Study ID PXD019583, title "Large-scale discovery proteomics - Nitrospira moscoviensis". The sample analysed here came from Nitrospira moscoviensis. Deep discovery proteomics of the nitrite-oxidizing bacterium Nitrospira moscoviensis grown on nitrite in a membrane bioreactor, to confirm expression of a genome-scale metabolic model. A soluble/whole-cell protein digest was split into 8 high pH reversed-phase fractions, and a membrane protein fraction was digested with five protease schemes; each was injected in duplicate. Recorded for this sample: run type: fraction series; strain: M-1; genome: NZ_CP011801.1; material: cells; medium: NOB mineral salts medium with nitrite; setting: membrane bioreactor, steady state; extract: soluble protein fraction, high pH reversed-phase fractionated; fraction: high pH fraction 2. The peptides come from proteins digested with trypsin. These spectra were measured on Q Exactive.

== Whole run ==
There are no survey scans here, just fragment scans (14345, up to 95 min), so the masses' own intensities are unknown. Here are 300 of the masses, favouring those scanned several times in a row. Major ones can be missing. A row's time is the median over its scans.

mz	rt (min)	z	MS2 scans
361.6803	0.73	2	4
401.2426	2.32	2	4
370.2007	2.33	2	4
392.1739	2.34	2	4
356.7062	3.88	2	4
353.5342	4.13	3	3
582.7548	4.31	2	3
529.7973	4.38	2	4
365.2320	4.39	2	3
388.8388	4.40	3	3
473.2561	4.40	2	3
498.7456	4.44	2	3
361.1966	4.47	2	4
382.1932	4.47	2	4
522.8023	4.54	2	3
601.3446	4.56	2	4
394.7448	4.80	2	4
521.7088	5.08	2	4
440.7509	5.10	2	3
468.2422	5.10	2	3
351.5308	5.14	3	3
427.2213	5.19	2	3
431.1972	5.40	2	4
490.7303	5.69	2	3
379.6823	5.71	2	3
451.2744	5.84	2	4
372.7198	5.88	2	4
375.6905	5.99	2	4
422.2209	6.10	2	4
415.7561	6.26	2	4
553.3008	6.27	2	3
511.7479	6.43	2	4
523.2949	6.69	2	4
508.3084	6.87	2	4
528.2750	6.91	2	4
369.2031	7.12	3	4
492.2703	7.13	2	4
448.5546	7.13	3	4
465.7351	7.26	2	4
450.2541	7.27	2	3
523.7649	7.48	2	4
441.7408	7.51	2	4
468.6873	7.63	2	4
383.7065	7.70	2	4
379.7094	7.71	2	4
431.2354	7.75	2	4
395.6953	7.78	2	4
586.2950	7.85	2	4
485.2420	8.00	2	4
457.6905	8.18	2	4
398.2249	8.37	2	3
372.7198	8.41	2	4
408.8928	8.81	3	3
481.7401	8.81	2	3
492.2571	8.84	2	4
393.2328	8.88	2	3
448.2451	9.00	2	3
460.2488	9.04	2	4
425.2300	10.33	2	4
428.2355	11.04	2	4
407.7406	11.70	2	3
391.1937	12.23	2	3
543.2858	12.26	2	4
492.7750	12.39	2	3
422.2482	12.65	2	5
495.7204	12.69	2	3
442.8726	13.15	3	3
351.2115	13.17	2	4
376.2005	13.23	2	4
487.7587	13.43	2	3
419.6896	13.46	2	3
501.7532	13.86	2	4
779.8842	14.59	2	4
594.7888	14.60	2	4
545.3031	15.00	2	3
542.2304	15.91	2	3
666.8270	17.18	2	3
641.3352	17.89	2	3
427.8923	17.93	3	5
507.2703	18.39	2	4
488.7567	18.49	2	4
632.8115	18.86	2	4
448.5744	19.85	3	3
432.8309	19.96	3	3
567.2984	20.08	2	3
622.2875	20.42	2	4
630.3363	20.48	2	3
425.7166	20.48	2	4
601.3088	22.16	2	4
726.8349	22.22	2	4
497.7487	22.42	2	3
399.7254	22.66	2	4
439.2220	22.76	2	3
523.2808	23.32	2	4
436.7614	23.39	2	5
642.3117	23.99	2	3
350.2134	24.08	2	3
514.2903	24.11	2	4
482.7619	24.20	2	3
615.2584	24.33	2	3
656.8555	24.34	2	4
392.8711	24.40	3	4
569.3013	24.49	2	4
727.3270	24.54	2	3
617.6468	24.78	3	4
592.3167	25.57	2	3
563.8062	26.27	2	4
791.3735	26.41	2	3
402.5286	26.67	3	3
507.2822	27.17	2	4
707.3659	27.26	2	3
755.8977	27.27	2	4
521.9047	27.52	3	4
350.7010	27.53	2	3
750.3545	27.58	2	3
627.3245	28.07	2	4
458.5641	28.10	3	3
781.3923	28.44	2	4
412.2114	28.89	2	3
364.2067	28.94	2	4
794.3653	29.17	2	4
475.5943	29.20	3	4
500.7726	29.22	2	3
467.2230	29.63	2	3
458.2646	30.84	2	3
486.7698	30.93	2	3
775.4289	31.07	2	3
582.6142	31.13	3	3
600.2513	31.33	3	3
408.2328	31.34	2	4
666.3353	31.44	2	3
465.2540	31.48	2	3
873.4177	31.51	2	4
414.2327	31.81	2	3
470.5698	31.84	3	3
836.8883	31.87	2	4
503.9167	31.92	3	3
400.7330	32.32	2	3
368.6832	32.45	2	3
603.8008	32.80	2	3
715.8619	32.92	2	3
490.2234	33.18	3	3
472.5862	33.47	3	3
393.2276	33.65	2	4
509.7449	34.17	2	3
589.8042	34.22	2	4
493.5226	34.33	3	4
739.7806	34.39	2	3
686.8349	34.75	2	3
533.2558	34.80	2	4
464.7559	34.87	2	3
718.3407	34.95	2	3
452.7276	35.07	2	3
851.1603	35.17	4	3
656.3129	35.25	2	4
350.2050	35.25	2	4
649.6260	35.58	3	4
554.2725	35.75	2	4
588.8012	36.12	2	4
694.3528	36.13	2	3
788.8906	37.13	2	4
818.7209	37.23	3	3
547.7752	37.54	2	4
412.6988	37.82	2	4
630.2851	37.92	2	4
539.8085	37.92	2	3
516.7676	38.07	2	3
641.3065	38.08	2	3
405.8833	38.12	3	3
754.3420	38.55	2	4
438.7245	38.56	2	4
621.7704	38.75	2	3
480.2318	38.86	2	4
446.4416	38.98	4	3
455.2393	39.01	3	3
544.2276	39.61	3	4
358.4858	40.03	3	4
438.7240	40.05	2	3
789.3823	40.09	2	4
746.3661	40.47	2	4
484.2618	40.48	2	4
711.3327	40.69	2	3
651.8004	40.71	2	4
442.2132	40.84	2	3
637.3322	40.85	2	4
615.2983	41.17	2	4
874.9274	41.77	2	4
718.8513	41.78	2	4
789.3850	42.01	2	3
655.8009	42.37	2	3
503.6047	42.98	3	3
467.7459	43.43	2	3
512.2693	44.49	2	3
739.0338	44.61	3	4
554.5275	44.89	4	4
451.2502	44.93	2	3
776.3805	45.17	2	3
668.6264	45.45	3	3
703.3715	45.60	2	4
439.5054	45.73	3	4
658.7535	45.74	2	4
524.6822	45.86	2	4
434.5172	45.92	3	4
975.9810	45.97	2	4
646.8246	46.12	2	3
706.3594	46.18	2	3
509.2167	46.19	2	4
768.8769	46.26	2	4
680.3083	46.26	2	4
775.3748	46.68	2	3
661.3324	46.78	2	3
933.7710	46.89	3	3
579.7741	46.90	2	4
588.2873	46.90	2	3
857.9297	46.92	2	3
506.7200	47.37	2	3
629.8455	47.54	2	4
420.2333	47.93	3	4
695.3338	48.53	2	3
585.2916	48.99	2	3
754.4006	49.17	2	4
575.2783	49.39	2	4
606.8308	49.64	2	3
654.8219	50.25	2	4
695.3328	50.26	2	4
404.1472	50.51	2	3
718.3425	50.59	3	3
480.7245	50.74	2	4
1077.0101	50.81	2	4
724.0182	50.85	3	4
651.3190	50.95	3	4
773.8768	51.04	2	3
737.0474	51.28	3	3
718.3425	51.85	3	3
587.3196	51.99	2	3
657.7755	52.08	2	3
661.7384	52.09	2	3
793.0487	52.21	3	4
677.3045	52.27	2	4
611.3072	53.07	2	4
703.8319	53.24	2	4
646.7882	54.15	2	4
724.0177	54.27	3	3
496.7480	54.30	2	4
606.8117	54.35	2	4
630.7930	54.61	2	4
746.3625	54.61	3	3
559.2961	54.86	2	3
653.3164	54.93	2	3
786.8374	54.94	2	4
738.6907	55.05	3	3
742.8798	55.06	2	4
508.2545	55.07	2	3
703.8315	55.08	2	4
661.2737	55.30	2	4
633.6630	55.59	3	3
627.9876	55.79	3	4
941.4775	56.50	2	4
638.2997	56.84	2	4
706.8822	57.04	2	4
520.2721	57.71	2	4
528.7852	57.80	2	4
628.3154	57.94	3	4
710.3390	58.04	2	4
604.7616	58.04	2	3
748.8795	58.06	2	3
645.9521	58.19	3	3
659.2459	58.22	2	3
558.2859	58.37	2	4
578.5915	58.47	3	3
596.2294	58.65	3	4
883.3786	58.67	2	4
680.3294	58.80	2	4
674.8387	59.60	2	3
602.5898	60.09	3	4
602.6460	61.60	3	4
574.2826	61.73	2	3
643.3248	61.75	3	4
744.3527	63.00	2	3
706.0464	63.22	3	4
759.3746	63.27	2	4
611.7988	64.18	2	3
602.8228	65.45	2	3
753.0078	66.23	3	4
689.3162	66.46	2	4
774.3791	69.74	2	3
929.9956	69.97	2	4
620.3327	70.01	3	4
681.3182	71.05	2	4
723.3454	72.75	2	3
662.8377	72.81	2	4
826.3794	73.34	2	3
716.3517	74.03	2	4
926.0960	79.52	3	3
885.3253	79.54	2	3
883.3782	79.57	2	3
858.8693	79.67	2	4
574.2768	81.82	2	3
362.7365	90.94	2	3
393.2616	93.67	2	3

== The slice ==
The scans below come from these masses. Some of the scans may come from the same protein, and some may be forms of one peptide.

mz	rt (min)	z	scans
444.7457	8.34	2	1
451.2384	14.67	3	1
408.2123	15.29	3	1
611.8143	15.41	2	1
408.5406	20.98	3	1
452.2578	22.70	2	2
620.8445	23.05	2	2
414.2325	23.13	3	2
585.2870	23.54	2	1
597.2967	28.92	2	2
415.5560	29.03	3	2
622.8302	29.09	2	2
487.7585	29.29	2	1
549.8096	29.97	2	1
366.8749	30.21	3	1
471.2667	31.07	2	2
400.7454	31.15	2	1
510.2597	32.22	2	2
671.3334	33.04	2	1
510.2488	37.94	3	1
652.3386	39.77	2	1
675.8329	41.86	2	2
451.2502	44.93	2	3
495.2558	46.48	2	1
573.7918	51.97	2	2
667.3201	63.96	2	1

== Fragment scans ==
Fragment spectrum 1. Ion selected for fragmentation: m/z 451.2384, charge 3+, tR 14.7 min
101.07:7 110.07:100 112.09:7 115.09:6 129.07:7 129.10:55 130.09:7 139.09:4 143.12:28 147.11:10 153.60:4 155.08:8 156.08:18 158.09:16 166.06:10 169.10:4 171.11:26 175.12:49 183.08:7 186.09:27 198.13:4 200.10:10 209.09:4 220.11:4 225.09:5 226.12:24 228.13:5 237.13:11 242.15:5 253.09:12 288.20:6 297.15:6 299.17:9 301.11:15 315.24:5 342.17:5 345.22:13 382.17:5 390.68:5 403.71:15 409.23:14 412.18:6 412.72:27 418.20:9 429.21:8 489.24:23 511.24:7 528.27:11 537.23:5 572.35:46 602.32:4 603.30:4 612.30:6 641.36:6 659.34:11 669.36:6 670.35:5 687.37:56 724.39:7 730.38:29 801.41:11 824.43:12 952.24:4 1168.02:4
Top candidate: KNADVHN[+0.9840]GGIAVR [very strong, 99%]
Protein: DNA-directed RNA polymerase subunit beta' (rpoC, A0A0K2G9J9)
Ions assigned: y1 175.12, y3 345.22, y6 572.35, y7 687.37, y8 824.43, y8^2 412.72, y12^2 612.30, b4 429.21, b5 528.27, b7^2 390.68, y1-17 158.09, y7-17 670.35, y12-18^2 603.30, b2-17 226.12, b3-17 297.15, b4-17 412.18, b5-17 511.24, b7-17^2 382.17, internal GI-28 143.12, internal GI 171.11, internal NA 186.09, internal HN[+0.9840]-28 225.09, internal GGI 228.13, internal VH 237.13, internal GIA 242.15, internal HN[+0.9840] 253.09, internal GGIA 299.17, internal NAD 301.11, imm H 110.07, imm R-17 112.09

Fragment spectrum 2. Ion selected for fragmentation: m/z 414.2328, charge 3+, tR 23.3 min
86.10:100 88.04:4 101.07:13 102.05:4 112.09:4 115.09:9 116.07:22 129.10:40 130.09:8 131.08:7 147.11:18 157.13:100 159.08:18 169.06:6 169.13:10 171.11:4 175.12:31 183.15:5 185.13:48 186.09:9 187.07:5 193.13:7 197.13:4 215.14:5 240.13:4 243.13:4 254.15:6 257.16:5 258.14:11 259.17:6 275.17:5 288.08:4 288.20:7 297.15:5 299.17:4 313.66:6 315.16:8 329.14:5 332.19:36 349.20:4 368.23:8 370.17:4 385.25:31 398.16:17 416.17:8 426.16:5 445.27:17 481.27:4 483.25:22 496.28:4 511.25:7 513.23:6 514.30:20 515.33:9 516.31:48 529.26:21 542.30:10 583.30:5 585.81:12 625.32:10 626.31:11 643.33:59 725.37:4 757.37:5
Top candidate: IKDGDPVALGQK [very strong, 99%]
Protein: DNA-directed RNA polymerase subunit beta' (rpoC, A0A0K2G9J9)
Ions assigned: y1 147.11, y2 275.17, y3 332.19, y4 445.27, y5 516.31, b5 529.26, b6 626.31, b6^2 313.66, b7 725.37, y1-18 129.10, y1-17 130.09, y2-18 257.16, y2-17 258.14, y3-17 315.16, b5-18 511.25, internal DGD 288.08, internal LGQ 299.17, internal KDGD 416.17, imm L/I 86.10, imm D 88.04, imm Q 101.07

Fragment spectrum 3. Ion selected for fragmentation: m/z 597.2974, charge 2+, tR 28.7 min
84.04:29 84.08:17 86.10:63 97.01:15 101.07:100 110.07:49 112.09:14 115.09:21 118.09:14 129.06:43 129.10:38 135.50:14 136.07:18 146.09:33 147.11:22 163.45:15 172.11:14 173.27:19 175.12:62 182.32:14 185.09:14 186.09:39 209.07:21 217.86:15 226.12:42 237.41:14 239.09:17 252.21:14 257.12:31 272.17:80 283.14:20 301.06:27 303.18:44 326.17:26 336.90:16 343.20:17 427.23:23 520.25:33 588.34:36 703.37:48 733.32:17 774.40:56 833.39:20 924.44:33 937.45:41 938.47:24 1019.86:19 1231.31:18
Top candidate: AGQYADSNLVR [very strong, 99%]
Protein: Radical SAM superfamily protein (NITMOv2_0499, A0A0K2G7N6)
Ions assigned: y1 175.12, y5 588.34, y6 703.37, y7 774.40, b2 129.06, b3 257.12, a2 101.07, imm Q-17 84.04, imm L/I 86.10, imm R-17 112.09, imm Y 136.07

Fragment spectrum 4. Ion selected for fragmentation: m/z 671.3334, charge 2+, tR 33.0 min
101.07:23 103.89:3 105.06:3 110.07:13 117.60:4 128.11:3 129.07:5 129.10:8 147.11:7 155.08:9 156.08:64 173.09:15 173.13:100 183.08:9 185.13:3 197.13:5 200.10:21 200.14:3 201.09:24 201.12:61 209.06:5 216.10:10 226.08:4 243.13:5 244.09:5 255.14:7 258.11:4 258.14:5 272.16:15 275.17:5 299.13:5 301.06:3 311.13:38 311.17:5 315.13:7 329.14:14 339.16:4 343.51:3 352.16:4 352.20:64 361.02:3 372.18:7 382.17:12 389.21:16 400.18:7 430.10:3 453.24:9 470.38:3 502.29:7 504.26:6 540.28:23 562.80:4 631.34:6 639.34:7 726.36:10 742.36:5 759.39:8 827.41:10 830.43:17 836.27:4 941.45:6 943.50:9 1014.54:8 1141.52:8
Top candidate: SIAENTSVSTPVH [very strong, 99%]
Protein: Radical SAM superfamily protein (NITMOv2_0499, A0A0K2G7N6)
Ions assigned: y1 156.08, y2 255.14, y3 352.20, y4 453.24, y5 540.28, y6 639.34, y7 726.36, y8 827.41, y9 941.45, y11 1141.52, b2 201.12, b3 272.16, y6-18^2 311.17, a2 173.13, internal IA 185.13, internal PV 197.13, internal NT 216.10, internal EN-18 226.08, internal EN 244.09, internal AEN 315.13, imm H 110.07
Apparently also in the isolation window: EAQALAQEINQK (2+, m/z 671.85): y1 147.11, b2 201.09, y2 275.17, b3 329.14, y3 389.21, b4 400.18, y4 502.29, y5 631.34, y7 830.43

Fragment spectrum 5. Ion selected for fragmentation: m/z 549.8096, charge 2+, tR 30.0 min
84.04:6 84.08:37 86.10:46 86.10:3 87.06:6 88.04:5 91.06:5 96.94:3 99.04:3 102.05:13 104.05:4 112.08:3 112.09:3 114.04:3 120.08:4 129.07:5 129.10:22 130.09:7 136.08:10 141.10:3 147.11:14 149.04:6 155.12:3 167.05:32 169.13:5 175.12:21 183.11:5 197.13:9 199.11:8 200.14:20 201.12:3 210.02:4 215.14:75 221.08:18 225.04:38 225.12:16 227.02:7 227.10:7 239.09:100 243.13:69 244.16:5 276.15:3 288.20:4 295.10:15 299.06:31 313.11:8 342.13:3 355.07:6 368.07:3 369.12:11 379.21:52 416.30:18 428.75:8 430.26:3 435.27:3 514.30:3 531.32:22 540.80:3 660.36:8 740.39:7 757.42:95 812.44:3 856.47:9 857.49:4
Top candidate: ELVPEDKLR [very strong, 99%]
Protein: DNA-directed RNA polymerase subunit beta' (rpoC, A0A0K2G9J9)
Ions assigned: y1 175.12, y2 288.20, y3 416.30, y4 531.32, y5 660.36, y6 757.42, y6^2 379.21, y7^2 428.75, b2 243.13, y4-17 514.30, y6-17 740.39, b2-18 225.12, a1 102.05, a2 215.14, precursor-18^2 540.80, internal VP-28 169.13, internal VP 197.13, internal PE-28 199.11, internal PE 227.10, internal PED 342.13, imm E-18 84.04, imm K-17 84.08, imm L/I 86.10, imm D 88.04, imm R-17 112.09

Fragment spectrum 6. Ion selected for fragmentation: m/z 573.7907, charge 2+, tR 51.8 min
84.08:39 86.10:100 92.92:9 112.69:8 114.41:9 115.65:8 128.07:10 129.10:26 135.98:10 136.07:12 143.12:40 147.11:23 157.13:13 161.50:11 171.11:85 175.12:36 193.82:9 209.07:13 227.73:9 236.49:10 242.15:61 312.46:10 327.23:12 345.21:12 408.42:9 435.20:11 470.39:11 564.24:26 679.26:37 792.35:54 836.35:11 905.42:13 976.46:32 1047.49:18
Top candidate: VAALIDEMER [very strong, 99%]
Protein: Uncharacterized protein (NITMOv2_3826, A0A0K2GGX9)
Ions assigned: y1 175.12, y3 435.20, y4 564.24, y5 679.26, y6 792.35, y7 905.42, y8 976.46, y9 1047.49, b2 171.11, b3 242.15, a2 143.12, imm L/I 86.10

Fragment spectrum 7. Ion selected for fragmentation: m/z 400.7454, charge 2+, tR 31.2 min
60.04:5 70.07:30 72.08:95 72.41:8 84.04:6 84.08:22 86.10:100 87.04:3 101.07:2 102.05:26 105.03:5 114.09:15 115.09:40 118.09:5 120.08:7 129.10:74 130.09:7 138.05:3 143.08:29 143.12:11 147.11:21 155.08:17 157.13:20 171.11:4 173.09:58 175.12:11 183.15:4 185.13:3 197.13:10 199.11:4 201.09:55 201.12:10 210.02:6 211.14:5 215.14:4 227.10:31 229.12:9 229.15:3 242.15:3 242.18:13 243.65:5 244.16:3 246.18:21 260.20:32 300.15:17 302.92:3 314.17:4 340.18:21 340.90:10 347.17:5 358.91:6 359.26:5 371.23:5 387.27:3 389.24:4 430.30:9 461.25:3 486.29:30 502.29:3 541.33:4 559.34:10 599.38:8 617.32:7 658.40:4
Top candidate: AAVEALKV [very strong, 99%]
Protein: 1-(5-phosphoribosyl)-5-[(5-phosphoribosylamino)methylideneamino] imidazole-4-carboxamide isomerase (hisA, A0A0K2G9K1)
Ions assigned: y1 118.09, y2 246.18, y3 359.26, y4 430.30, y5 559.34, y6 658.40, b2 143.08, b3 242.15, y2-17 229.15, y5-18 541.33, a2 115.09, internal AVE 300.15, imm V 72.08, imm E-18 84.04, imm K-17 84.08, imm L/I 86.10, imm E 102.05
Apparently also in the isolation window: AELPEIK (2+, m/z 400.23): y1 147.11, b2 201.09, y2 260.20, b3 314.17, y3 389.24, y4 486.29, y5 599.38

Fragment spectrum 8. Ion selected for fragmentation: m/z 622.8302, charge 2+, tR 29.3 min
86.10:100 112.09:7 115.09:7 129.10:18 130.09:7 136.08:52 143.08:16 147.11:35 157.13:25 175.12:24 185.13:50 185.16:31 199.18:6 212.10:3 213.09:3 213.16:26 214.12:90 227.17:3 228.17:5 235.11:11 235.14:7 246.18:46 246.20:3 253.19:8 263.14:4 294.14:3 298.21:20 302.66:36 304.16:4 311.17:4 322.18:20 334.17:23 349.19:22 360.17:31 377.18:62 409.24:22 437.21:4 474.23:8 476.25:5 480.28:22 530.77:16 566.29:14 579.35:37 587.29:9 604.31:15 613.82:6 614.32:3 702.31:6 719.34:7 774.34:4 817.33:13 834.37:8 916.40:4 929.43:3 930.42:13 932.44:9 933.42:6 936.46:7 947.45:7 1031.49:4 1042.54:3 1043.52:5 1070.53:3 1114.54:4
Top candidate: IAIIDDSGRER [very strong, 99%]
Protein: DNA-directed RNA polymerase subunit beta' (rpoC, A0A0K2G9J9)
Ions assigned: y1 175.12, y2 304.16, y5 604.31, y5^2 302.66, y6 719.34, y6^2 360.17, y7 834.37, y8 947.45, y8^2 474.23, y9^2 530.77, y10^2 566.29, b2 185.13, b3 298.21, y5-17 587.29, y5-17^2 294.14, y6-17 702.31, y7-17 817.33, y8-18 929.43, y8-17 930.42, y10-17 1114.54, a2 157.13, precursor-18^2 613.82, precursor-17^2 614.32, internal II-28 199.18, internal II 227.17, imm L/I 86.10, imm R-17 112.09

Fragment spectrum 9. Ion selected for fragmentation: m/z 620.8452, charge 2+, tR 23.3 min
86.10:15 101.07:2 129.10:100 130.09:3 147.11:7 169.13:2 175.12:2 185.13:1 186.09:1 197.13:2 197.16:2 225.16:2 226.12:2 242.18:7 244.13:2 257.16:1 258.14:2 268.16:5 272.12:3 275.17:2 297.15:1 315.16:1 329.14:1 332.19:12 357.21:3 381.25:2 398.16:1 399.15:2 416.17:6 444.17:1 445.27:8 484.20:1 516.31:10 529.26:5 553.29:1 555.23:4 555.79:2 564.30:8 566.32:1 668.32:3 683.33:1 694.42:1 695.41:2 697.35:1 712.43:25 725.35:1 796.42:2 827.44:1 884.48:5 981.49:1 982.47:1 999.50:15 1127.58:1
The same neutral mass as scan 2, at another charge and at about the same time. Recurring here: that scan's b5, y1, y2, y3, y4 and y5.
Top candidate: IKDGDPVALGQK [very strong, 99%]
Protein: DNA-directed RNA polymerase subunit beta' (rpoC, A0A0K2G9J9)
Ions assigned: y1 147.11, y2 275.17, y3 332.19, y4 445.27, y5 516.31, y7 712.43, y9 884.48, y10 999.50, y11^2 564.30, b2 242.18, b3 357.21, b5 529.26, b8 796.42, y1-18 129.10, y1-17 130.09, y2-18 257.16, y2-17 258.14, y3-17 315.16, y10-18 981.49, y10-17 982.47, y11-17^2 555.79, b2-17 225.16, internal PV-28 169.13, internal AL 185.13, internal GQ 186.09, internal PV 197.13, internal KD 244.13, internal PVA 268.16, internal PVAL 381.25, internal KDGD 416.17, internal PVALGQ 566.32, imm L/I 86.10, imm Q 101.07

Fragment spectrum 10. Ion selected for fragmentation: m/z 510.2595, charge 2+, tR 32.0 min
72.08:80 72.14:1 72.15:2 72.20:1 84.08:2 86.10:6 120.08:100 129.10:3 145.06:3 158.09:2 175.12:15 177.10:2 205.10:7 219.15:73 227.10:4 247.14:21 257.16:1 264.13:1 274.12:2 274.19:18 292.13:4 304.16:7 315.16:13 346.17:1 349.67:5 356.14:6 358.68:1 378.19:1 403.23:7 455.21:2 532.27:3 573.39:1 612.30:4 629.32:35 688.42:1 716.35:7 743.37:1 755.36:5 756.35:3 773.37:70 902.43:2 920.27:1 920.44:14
Top candidate: VFGSPEEVR [very strong, 99%]
Protein: DNA-directed RNA polymerase subunit beta' (rpoC, A0A0K2G9J9)
Ions assigned: y1 175.12, y2 274.19, y3 403.23, y4 532.27, y5 629.32, y5^2 315.16, y6 716.35, y6^2 358.68, y7 773.37, y8 920.44, b2 247.14, b3 304.16, y1-17 158.09, y2-17 257.16, y5-17 612.30, y6-18^2 349.67, y7-18 755.36, y7-17 756.35, y7-18^2 378.19, y8-18 902.43, a2 219.15, internal GS 145.06, internal FG-28 177.10, internal FG 205.10, internal PE 227.10, internal FGS-18 274.12, internal FGS 292.13, internal PEE 356.14, internal PEEV 455.21, imm V 72.08, imm F 120.08

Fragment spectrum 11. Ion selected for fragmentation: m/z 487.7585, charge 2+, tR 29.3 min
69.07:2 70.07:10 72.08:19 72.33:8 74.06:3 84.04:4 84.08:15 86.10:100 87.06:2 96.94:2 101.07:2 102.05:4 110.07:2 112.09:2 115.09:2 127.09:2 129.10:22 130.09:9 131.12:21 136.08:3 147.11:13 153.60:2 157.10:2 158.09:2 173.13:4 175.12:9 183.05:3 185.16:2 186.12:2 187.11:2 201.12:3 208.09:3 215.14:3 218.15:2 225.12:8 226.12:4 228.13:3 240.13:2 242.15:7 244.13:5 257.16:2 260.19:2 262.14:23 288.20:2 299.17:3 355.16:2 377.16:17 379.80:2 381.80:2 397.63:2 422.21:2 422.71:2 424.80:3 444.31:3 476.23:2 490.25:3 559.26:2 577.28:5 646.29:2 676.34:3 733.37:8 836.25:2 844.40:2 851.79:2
Top candidate: LQGVSIN[+0.9840]DK [very strong, 99%]
Protein: DNA-directed RNA polymerase subunit beta' (rpoC, A0A0K2G9J9)
Ions assigned: y1 147.11, y2 262.14, y3 377.16, y4 490.25, y5 577.28, y6 676.34, y7 733.37, b2 242.15, b3 299.17, y1-18 129.10, y1-17 130.09, y2-18 244.13, y5-18 559.26, y8-17 844.40, y8-18^2 422.21, y8-17^2 422.71, b2-17 225.12, internal GV 157.10, internal SI-28 173.13, internal VS 187.11, internal SI 201.12, imm V 72.08, imm Q-17 84.04, imm K-17 84.08, imm L/I 86.10, imm Q 101.07

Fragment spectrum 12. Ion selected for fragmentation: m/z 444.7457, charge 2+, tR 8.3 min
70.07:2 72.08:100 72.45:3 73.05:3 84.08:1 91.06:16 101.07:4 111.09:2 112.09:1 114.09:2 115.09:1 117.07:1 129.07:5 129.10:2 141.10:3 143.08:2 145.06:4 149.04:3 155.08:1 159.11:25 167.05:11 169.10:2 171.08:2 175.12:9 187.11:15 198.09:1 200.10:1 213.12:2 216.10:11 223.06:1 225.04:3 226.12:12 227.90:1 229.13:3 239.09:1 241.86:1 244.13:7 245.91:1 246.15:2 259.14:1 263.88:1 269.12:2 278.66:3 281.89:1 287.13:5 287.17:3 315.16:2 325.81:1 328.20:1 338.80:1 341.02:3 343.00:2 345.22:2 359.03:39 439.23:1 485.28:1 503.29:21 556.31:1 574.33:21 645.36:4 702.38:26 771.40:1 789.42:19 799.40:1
Top candidate: VSGAAGTVAR [very strong, 99%]
Protein: DNA-directed RNA polymerase subunit beta' (rpoC, A0A0K2G9J9)
Ions assigned: y1 175.12, y2 246.15, y3 345.22, y5 503.29, y6 574.33, y7 645.36, y8 702.38, y9 789.42, b2 187.11, b3 244.13, b4 315.16, y2-17 229.13, y3-17 328.20, y5-18 485.28, y6-18 556.31, y6-18^2 278.66, y9-18 771.40, b2-18 169.10, b3-18 226.12, a2 159.11, a4 287.17, internal GA-28 101.07, internal AA-28 115.09, internal SG-28 117.07, internal GA 129.07, internal AA 143.08, internal SG 145.06, internal SGA-18 198.09, internal GAA 200.10, internal SGA 216.10, internal SGAA 287.13, imm V 72.08, imm R-17 112.09

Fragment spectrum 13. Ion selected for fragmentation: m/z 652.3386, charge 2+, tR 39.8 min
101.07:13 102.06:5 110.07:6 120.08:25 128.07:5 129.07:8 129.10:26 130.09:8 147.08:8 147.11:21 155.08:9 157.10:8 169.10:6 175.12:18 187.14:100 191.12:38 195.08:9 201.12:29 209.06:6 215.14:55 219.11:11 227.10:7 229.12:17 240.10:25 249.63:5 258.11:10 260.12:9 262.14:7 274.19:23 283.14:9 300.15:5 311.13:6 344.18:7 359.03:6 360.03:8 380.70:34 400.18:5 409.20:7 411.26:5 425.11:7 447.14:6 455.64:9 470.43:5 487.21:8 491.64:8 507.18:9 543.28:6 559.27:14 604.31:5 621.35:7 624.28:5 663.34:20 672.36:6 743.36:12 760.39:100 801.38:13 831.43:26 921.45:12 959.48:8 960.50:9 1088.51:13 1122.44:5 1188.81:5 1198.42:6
Top candidate: TLEQAPPYEVR picked at isotope +1 [very strong, 99%]
Protein: Nicotinate phosphoribosyltransferase (pncB, A0A0K2GH92)
Ions assigned: y1 175.12, y2 274.19, y5 663.34, y6 760.39, y6^2 380.70, y7 831.43, y8 959.48, b2 215.14, b3 344.18, b5 543.28, y6-17 743.36, a2 187.14, internal AP 169.10, internal EV-28 201.12, internal EV 229.12, internal EQ-18 240.10, internal EQ 258.11, internal PPYE 487.21, imm Q 101.07, imm E 102.06, y8+i 960.50

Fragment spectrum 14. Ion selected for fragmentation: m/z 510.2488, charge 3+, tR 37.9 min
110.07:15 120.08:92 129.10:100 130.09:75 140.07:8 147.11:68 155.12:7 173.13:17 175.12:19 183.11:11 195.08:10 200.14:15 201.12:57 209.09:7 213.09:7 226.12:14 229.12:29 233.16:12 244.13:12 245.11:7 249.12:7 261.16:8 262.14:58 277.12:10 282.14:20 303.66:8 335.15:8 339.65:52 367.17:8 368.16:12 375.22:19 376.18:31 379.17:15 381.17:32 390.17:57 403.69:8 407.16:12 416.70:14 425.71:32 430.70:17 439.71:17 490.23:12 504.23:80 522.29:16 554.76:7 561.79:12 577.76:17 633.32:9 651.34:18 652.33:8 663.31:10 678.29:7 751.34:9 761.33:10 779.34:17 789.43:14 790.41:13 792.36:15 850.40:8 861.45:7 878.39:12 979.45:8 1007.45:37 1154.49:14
Top candidate: [-17.0265]-QTGHRDTVEFLDK [very strong, 99%]
Protein: DNA-directed RNA polymerase subunit beta' (rpoC, A0A0K2G9J9)
Ions assigned: y1 147.11, y2 262.14, y3 375.22, y4 522.29, y5 651.34, y9^2 561.79, b2 213.09, b4 407.16, b5^2 282.14, b6 678.29, b6^2 339.65, b7 779.34, b7^2 390.17, b8^2 439.71, b9 1007.45, b9^2 504.23, b10^2 577.76, y1-18 129.10, y1-17 130.09, y2-18 244.13, y2-17 245.11, y5-18 633.32, b2-18 195.08, b7-18 761.33, b7-18^2 381.17, b8-18^2 430.70, a4 379.17, a7 751.34, a9 979.45, internal TV-28 173.13, internal TV-18 183.11, internal TV 201.12, internal VE 229.12, internal FL-28 233.16, internal EF-28 249.12, internal FL 261.16, internal EF 277.12, imm H 110.07, imm F 120.08

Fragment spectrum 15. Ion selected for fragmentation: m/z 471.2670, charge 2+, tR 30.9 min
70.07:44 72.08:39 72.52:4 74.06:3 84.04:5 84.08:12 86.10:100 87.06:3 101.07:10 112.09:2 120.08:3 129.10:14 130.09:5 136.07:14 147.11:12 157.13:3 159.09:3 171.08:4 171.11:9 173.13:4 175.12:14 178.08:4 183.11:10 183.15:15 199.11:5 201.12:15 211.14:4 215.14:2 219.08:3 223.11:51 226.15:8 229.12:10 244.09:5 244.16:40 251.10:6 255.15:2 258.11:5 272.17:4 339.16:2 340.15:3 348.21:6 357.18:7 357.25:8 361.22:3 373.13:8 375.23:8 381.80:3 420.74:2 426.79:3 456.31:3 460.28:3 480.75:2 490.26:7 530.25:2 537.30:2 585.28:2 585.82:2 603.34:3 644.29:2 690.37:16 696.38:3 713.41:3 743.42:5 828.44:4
Top candidate: LDQEVLPK [very strong, 99%]
Protein: Isoprenyl transferase (ispU, A0A0K2GA60)
Ions assigned: y1 147.11, y2 244.16, y3 357.25, y4 456.31, y6 713.41, y7 828.44, b2 229.12, b3 357.18, b5 585.28, y1-18 129.10, y1-17 130.09, y2-18 226.15, y6-17 696.38, y6-18^2 348.21, b3-18 339.16, b3-17 340.15, a2 201.12, internal LP-28 183.15, internal LP 211.14, internal DQ 244.09, internal QE 258.11, internal DQE 373.13, imm P 70.07, imm V 72.08, imm E-18 84.04, imm K-17 84.08, imm L/I 86.10, imm Q 101.07
Apparently also in the isolation window: SYSIDTVR (2+, m/z 470.74): y1 175.12, b2 251.10, y3 375.23, y4 490.26, y5 603.34, y6 690.37

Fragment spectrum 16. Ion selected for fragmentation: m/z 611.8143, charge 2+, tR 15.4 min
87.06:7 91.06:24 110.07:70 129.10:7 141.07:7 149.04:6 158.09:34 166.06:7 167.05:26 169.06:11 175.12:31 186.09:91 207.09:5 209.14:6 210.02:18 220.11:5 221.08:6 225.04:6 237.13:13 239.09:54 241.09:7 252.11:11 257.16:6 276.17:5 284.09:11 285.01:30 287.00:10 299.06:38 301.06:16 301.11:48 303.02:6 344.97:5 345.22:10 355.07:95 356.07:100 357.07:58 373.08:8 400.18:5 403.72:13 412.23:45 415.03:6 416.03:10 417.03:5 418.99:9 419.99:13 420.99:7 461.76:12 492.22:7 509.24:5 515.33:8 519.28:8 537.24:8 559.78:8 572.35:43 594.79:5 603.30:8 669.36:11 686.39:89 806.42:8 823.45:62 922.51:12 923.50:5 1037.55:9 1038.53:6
Against scan 1, the neutral mass is about 129.08 Da lighter. Recurring here: that scan's y1, y3 and y6.
Top candidate: NADVHNGGIAVR [very strong, 99%]
Protein: DNA-directed RNA polymerase subunit beta' (rpoC, A0A0K2G9J9)
Ions assigned: y1 175.12, y3 345.22, y5 515.33, y6 572.35, y7 686.39, y8 823.45, y8^2 412.23, y9 922.51, y9^2 461.76, y10 1037.55, y10^2 519.28, b2 186.09, b3 301.11, b4 400.18, b5 537.24, y2-17 257.16, y7-17 669.36, y8-17 806.42, y8-17^2 403.72, b2-17 169.06, b3-17 284.09, a1 87.06, a2 158.09, a5 509.24, precursor-17^2 603.30, internal VH-28 209.14, internal VH 237.13, internal HN 252.11, imm H 110.07

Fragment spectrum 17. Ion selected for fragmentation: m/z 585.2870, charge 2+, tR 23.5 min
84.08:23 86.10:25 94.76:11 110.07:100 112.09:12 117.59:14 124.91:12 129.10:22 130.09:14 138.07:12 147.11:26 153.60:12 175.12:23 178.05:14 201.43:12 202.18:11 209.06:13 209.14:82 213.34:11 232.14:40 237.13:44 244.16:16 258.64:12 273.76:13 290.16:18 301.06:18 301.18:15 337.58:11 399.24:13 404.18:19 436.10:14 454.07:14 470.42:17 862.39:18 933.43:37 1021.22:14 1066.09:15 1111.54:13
Top candidate: HVAVIMDGN[+0.9840]GR [very strong, 99%]
Protein: Isoprenyl transferase (ispU, A0A0K2GA60)
Ions assigned: y1 175.12, y2 232.14, y4 404.18, y8 862.39, y9 933.43, b2 237.13, b3-18 290.16, a2 209.14, imm L/I 86.10, imm H 110.07, imm R-17 112.09

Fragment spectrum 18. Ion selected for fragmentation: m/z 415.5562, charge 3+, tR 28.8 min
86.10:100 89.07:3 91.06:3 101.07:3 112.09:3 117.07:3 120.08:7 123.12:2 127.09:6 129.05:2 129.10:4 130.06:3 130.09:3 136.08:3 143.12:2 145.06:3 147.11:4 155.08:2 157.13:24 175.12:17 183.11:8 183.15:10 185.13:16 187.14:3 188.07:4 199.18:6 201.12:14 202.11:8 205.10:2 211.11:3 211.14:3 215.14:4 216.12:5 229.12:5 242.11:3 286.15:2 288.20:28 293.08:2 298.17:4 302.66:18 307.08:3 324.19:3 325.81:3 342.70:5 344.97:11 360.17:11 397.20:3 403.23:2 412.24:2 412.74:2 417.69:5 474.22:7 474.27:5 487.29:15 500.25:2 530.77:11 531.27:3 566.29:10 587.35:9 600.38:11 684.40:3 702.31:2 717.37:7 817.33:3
The same neutral mass as scan 8, in a different charge state and at about the same time. Shared peaks include that scan's b2, y1, y5^2, y6^2, y8^2, y9^2 and y10^2.
Top candidate: IAIIDDSGRER [very strong, 99%]
Protein: DNA-directed RNA polymerase subunit beta' (rpoC, A0A0K2G9J9)
Ions assigned: y1 175.12, y5^2 302.66, y6^2 360.17, y7^2 417.69, y8^2 474.22, y9^2 530.77, y10^2 566.29, b2 185.13, y2-18 286.15, y4-17 500.25, a2 157.13, internal SG-28 117.07, internal SG 145.06, internal ID-28 201.12, internal ID 229.12, imm L/I 86.10, imm R-17 112.09

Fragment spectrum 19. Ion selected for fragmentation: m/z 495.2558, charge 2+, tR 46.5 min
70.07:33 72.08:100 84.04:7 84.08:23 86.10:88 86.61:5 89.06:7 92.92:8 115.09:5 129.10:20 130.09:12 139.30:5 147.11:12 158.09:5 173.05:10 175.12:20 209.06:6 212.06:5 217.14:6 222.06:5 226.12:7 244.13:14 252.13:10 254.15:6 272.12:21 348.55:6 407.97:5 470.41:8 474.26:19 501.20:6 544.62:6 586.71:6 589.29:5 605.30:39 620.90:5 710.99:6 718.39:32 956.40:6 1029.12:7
Top candidate: DGVLMEVAR [very strong, 99%]
Protein: Tn7-like transposition protein A (NITMOv2_4280, A0A0K2GJ44)
Ions assigned: y1 175.12, y4 474.26, y5 605.30, y6 718.39, b2 173.05, b3 272.12, y1-17 158.09, a3 244.13, imm V 72.08, imm E-18 84.04, imm L/I 86.10

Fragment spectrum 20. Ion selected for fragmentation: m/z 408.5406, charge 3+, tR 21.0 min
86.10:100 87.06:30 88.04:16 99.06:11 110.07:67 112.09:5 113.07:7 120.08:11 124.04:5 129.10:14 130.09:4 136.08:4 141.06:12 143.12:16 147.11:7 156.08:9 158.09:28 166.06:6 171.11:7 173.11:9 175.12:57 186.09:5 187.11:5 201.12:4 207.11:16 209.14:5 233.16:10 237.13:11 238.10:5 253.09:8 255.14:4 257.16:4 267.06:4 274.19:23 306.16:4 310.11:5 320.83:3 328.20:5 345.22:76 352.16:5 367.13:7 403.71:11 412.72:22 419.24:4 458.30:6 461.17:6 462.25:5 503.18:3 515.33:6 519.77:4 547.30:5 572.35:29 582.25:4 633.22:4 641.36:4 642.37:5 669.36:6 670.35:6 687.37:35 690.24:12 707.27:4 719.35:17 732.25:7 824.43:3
Relative to scan 16, the neutral mass is about 0.99 Da heavier. Recurring here: that scan's b2, y1, y3, y5 and y6. Shifted by that mass, divided by the ion's charge: scan 16's y7 to 687.37, y8 to 824.43, y8^2 to 412.72, y9^2 to 462.25, y10^2 to 519.77.
Top candidate: NADVHN[+0.9840]GGIAVR [very strong, 99%]
Protein: DNA-directed RNA polymerase subunit beta' (rpoC, A0A0K2G9J9)
Ions assigned: y1 175.12, y2 274.19, y3 345.22, y3^2 173.11, y4 458.30, y5 515.33, y6 572.35, y7 687.37, y8 824.43, y8^2 412.72, y9^2 462.25, y10^2 519.77, b2 186.09, y2-17 257.16, y3-17 328.20, y7-17 670.35, a1 87.06, a2 158.09, internal GI-28 143.12, internal GI 171.11, internal VH-28 209.14, internal VH 237.13, internal HN[+0.9840] 253.09, internal HN[+0.9840]G 310.11, internal DVH 352.16, internal HN[+0.9840]GG 367.13, imm L/I 86.10, imm D 88.04, imm H 110.07, imm R-17 112.09

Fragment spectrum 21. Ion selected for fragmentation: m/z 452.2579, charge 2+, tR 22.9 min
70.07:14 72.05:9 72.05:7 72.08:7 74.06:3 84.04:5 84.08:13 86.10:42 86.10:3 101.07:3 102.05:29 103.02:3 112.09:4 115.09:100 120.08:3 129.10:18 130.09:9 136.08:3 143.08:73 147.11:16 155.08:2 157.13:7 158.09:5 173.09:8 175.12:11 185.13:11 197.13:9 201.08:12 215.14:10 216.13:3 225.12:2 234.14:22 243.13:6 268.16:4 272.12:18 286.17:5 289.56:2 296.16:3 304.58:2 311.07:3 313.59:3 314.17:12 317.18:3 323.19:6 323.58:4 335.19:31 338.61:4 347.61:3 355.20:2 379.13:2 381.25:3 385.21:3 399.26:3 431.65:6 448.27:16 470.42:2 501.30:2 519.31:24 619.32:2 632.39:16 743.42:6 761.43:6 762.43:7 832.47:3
Top candidate: AAELALTSK [very strong, 99%]
Protein: histidine kinase (NITMOv2_2703, A0A0K2GE31)
Ions assigned: y1 147.11, y2 234.14, y3 335.19, y4 448.27, y5 519.31, y6 632.39, y7 761.43, y8 832.47, b2 143.08, b3 272.12, b4 385.21, y1-18 129.10, y1-17 130.09, y2-18 216.13, y3-18 317.18, y5-18 501.30, y7-18 743.42, a2 115.09, internal LA-28 157.13, internal AE-28 173.09, internal LA 185.13, internal LT-18 197.13, internal AE 201.08, internal LT 215.14, internal EL-18 225.12, internal EL 243.13, internal ALT-18 268.16, internal ALT 286.17, internal AEL-18 296.16, internal AEL 314.17, internal LALT 399.26, imm T 74.06, imm E-18 84.04, imm K-17 84.08, imm L/I 86.10, imm E 102.05

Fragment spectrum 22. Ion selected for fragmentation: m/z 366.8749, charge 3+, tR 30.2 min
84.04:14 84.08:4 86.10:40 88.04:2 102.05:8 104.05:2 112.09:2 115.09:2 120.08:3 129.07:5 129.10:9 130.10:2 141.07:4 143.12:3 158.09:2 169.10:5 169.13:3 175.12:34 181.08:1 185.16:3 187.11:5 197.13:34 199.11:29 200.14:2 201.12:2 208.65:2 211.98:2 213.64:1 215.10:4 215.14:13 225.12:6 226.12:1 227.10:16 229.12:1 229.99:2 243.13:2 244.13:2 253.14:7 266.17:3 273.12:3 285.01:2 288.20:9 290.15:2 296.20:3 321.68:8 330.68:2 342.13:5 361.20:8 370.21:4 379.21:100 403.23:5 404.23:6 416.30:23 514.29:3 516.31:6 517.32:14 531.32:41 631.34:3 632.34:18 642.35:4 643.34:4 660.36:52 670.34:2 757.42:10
Same neutral mass as scan 5, in a different charge state and at about the same time. The peaks in common include that scan's b2, y1, y2, y3, y4, y5, y6 and y6^2.
Top candidate: ELVPEDKLR [very strong, 99%]
Protein: DNA-directed RNA polymerase subunit beta' (rpoC, A0A0K2G9J9)
Ions assigned: y1 175.12, y2 288.20, y3 416.30, y3^2 208.65, y4 531.32, y4^2 266.17, y5 660.36, y5^2 330.68, y6 757.42, y6^2 379.21, y6^3 253.14, b2 243.13, y1-17 158.09, y3-17^2 200.14, y4-17 514.29, y5-18 642.35, y5-17 643.34, y5-18^2 321.68, y6-18^2 370.21, b2-18 225.12, a1 102.05, a2 215.14, precursor-17^3 361.20, internal VP-28 169.13, internal VP 197.13, internal PE-28 199.11, internal PE 227.10, internal DK 244.13, internal PED 342.13, imm E-18 84.04, imm K-17 84.08, imm L/I 86.10, imm D 88.04, imm R-17 112.09

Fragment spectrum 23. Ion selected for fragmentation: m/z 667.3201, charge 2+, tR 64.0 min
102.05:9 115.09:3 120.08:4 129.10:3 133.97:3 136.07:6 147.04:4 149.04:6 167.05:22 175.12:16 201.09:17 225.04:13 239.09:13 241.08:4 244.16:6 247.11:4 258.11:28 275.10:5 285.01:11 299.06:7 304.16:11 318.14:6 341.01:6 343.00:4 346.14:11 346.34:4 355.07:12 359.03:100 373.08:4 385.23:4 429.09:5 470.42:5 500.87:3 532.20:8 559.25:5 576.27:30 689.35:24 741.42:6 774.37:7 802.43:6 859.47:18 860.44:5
Top candidate: [-17.0265]-QYAEGLITNGER [very strong, 99%]
Protein: DNA-directed RNA polymerase subunit beta' (rpoC, A0A0K2G9J9)
Ions assigned: y1 175.12, y2 304.16, y5 576.27, y6 689.35, y7 802.43, y8 859.47, b2 275.10, b3 346.14, b5 532.20, y5-17 559.25, a2 247.11, a3 318.14, internal AEG 258.11, imm E 102.05, imm Y 136.07

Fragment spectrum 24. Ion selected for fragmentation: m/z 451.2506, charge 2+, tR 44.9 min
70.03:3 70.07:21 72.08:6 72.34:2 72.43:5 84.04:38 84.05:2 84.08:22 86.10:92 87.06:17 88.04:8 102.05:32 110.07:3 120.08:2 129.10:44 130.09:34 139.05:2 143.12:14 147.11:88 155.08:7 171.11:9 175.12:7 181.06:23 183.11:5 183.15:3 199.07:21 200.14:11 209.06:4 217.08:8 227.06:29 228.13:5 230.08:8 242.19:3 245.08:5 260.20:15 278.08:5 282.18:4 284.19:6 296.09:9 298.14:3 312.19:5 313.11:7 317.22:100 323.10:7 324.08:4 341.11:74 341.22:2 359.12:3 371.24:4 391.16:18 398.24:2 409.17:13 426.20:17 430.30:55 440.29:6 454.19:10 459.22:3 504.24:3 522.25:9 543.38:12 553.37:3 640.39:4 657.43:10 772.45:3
Top candidate: EDNLLGLK [very strong, 99%]
Protein: DNA-directed RNA polymerase subunit beta' (rpoC, A0A0K2G9J9)
Ions assigned: y1 147.11, y2 260.20, y3 317.22, y4 430.30, y5 543.38, y6 657.43, y7 772.45, b2 245.08, b3 359.12, y1-18 129.10, y1-17 130.09, y2-18 242.19, y6-17 640.39, b2-18 227.06, b3-18 341.11, b4-18 454.19, a1 102.05, a2 217.08, internal LG-28 143.12, internal LG 171.11, internal NL-28 200.14, internal NL 228.13, internal DN 230.08, internal LLG 284.19, internal NLL 341.22, internal NLLG 398.24, imm E-18 84.04, imm K-17 84.08, imm L/I 86.10, imm N 87.06, imm D 88.04

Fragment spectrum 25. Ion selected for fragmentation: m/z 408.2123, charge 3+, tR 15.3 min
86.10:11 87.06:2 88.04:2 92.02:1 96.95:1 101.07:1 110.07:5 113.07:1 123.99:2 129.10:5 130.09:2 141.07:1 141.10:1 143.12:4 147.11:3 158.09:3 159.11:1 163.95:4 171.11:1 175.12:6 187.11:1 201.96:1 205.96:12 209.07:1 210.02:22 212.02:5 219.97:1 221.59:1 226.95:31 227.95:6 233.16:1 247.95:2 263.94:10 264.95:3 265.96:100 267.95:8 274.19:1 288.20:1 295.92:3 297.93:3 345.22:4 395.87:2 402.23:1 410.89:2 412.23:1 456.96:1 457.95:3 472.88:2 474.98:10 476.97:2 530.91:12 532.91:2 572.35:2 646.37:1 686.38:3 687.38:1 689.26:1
Same neutral mass as scan 16, in a different charge state and at about the same time. Shared peaks include scan 16's y1, y3, y6, y7 and y8^2.
Top candidate: NADVHNGGIAVR [strong, 90%]
Protein: DNA-directed RNA polymerase subunit beta' (rpoC, A0A0K2G9J9)
Ions assigned: y1 175.12, y2 274.19, y3 345.22, y6 572.35, y7 686.38, y8^2 412.23, a1 87.06, a2 158.09, imm L/I 86.10, imm D 88.04, imm H 110.07

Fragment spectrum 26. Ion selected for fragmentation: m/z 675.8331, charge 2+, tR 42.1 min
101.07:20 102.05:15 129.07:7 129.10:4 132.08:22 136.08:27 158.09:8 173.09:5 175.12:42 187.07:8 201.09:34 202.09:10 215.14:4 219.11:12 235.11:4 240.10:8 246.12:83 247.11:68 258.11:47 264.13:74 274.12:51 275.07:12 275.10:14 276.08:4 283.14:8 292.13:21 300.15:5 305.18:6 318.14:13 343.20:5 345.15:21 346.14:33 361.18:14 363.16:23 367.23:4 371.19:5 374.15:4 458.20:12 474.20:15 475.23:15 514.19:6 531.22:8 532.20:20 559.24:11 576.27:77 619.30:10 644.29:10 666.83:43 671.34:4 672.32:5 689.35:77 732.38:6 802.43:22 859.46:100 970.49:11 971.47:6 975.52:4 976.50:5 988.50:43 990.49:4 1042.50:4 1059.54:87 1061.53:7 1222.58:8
Compared with scan 23, this peptide measures about 17.03 Da heavier. Shared peaks include scan 23's y1, y5, y6, y7 and y8. Shifted by that mass: that scan's b2 to 292.13, b3 to 363.16.
Top candidate: QYAEGLITNGER [very strong, 99%]
Protein: DNA-directed RNA polymerase subunit beta' (rpoC, A0A0K2G9J9)
Ions assigned: y1 175.12, y3 361.18, y5 576.27, y6 689.35, y7 802.43, y8 859.46, y9 988.50, y10 1059.54, b2 292.13, b3 363.16, b9 990.49, y1-17 158.09, y4-17 458.20, y5-17 559.24, y6-18 671.34, y6-17 672.32, y9-18 970.49, y9-17 971.47, y10-17 1042.50, b2-18 274.12, b2-17 275.10, b3-18 345.15, b3-17 346.14, b4-18 474.20, b5-18 531.22, b5-17 532.20, b6-18 644.29, a1 101.07, a2 264.13, precursor-18^2 666.83, internal AE-28 173.09, internal EG 187.07, internal AE 201.09, internal IT 215.14, internal YA 235.11, internal AEG-18 240.10, internal AEG 258.11, internal EGL 300.15, internal AEGL 371.19, imm E 102.05, imm Y 136.08

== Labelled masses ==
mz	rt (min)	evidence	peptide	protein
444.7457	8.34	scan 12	VSGAAGTVAR	rpoC
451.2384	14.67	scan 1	KNADVHN[+0.9840]GGIAVR	rpoC
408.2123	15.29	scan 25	NADVHNGGIAVR	rpoC
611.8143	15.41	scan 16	NADVHNGGIAVR	rpoC
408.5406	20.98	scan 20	NADVHN[+0.9840]GGIAVR	rpoC
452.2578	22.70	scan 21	AAELALTSK	histidine kinase (A0A0K2GE31)
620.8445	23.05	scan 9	IKDGDPVALGQK	rpoC
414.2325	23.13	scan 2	IKDGDPVALGQK	rpoC
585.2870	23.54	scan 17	HVAVIMDGN[+0.9840]GR	ispU
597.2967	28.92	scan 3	AGQYADSNLVR	Radical SAM superfamily protein (A0A0K2G7N6)
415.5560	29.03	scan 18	IAIIDDSGRER	rpoC
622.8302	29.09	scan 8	IAIIDDSGRER	rpoC
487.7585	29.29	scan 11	LQGVSIN[+0.9840]DK	rpoC
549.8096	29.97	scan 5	ELVPEDKLR	rpoC
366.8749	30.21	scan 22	ELVPEDKLR	rpoC
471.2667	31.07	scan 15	LDQEVLPK	ispU
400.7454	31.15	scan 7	AAVEALKV	hisA
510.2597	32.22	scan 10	VFGSPEEVR	rpoC
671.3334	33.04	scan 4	SIAENTSVSTPVH	Radical SAM superfamily protein (A0A0K2G7N6)
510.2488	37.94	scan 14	[-17.0265]-QTGHRDTVEFLDK	rpoC
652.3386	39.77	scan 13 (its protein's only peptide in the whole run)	TLEQAPPYEVR picked at isotope +1	pncB (rests on one peptide)
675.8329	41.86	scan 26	QYAEGLITNGER	rpoC
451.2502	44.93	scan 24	EDNLLGLK	rpoC
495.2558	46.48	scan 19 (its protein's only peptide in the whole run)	DGVLMEVAR	Tn7-like transposition protein A (A0A0K2GJ44) (rests on one peptide)
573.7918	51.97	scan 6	VAALIDEMER	Uncharacterized protein (A0A0K2GGX9)
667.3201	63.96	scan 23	[-17.0265]-QYAEGLITNGER	rpoC

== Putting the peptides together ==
- Scans 1, 2, 5, 8, 9, 10, 11, 12, 14, 16, 18, 20, 22, 23, 24, 25 and 26: 11 peptides of DNA-directed RNA polymerase subunit beta' (rpoC, A0A0K2G9J9). These scans cover residues 158-166, 527-535, 599-611, 655-666, 949-961, 976-986, 999-1010, 1079-1088, 1232-1240 and 1330-1337 of its 1395 residues.
- Scans 3 and 4: 2 peptides of Radical SAM superfamily protein (NITMOv2_0499, A0A0K2G7N6). These scans cover residues 492-502 and 530-542 of its 542 residues.
- Scans 15 and 17: 2 peptides of Isoprenyl transferase (ispU, A0A0K2GA60). These scans cover residues 21-39 of its 261 residues.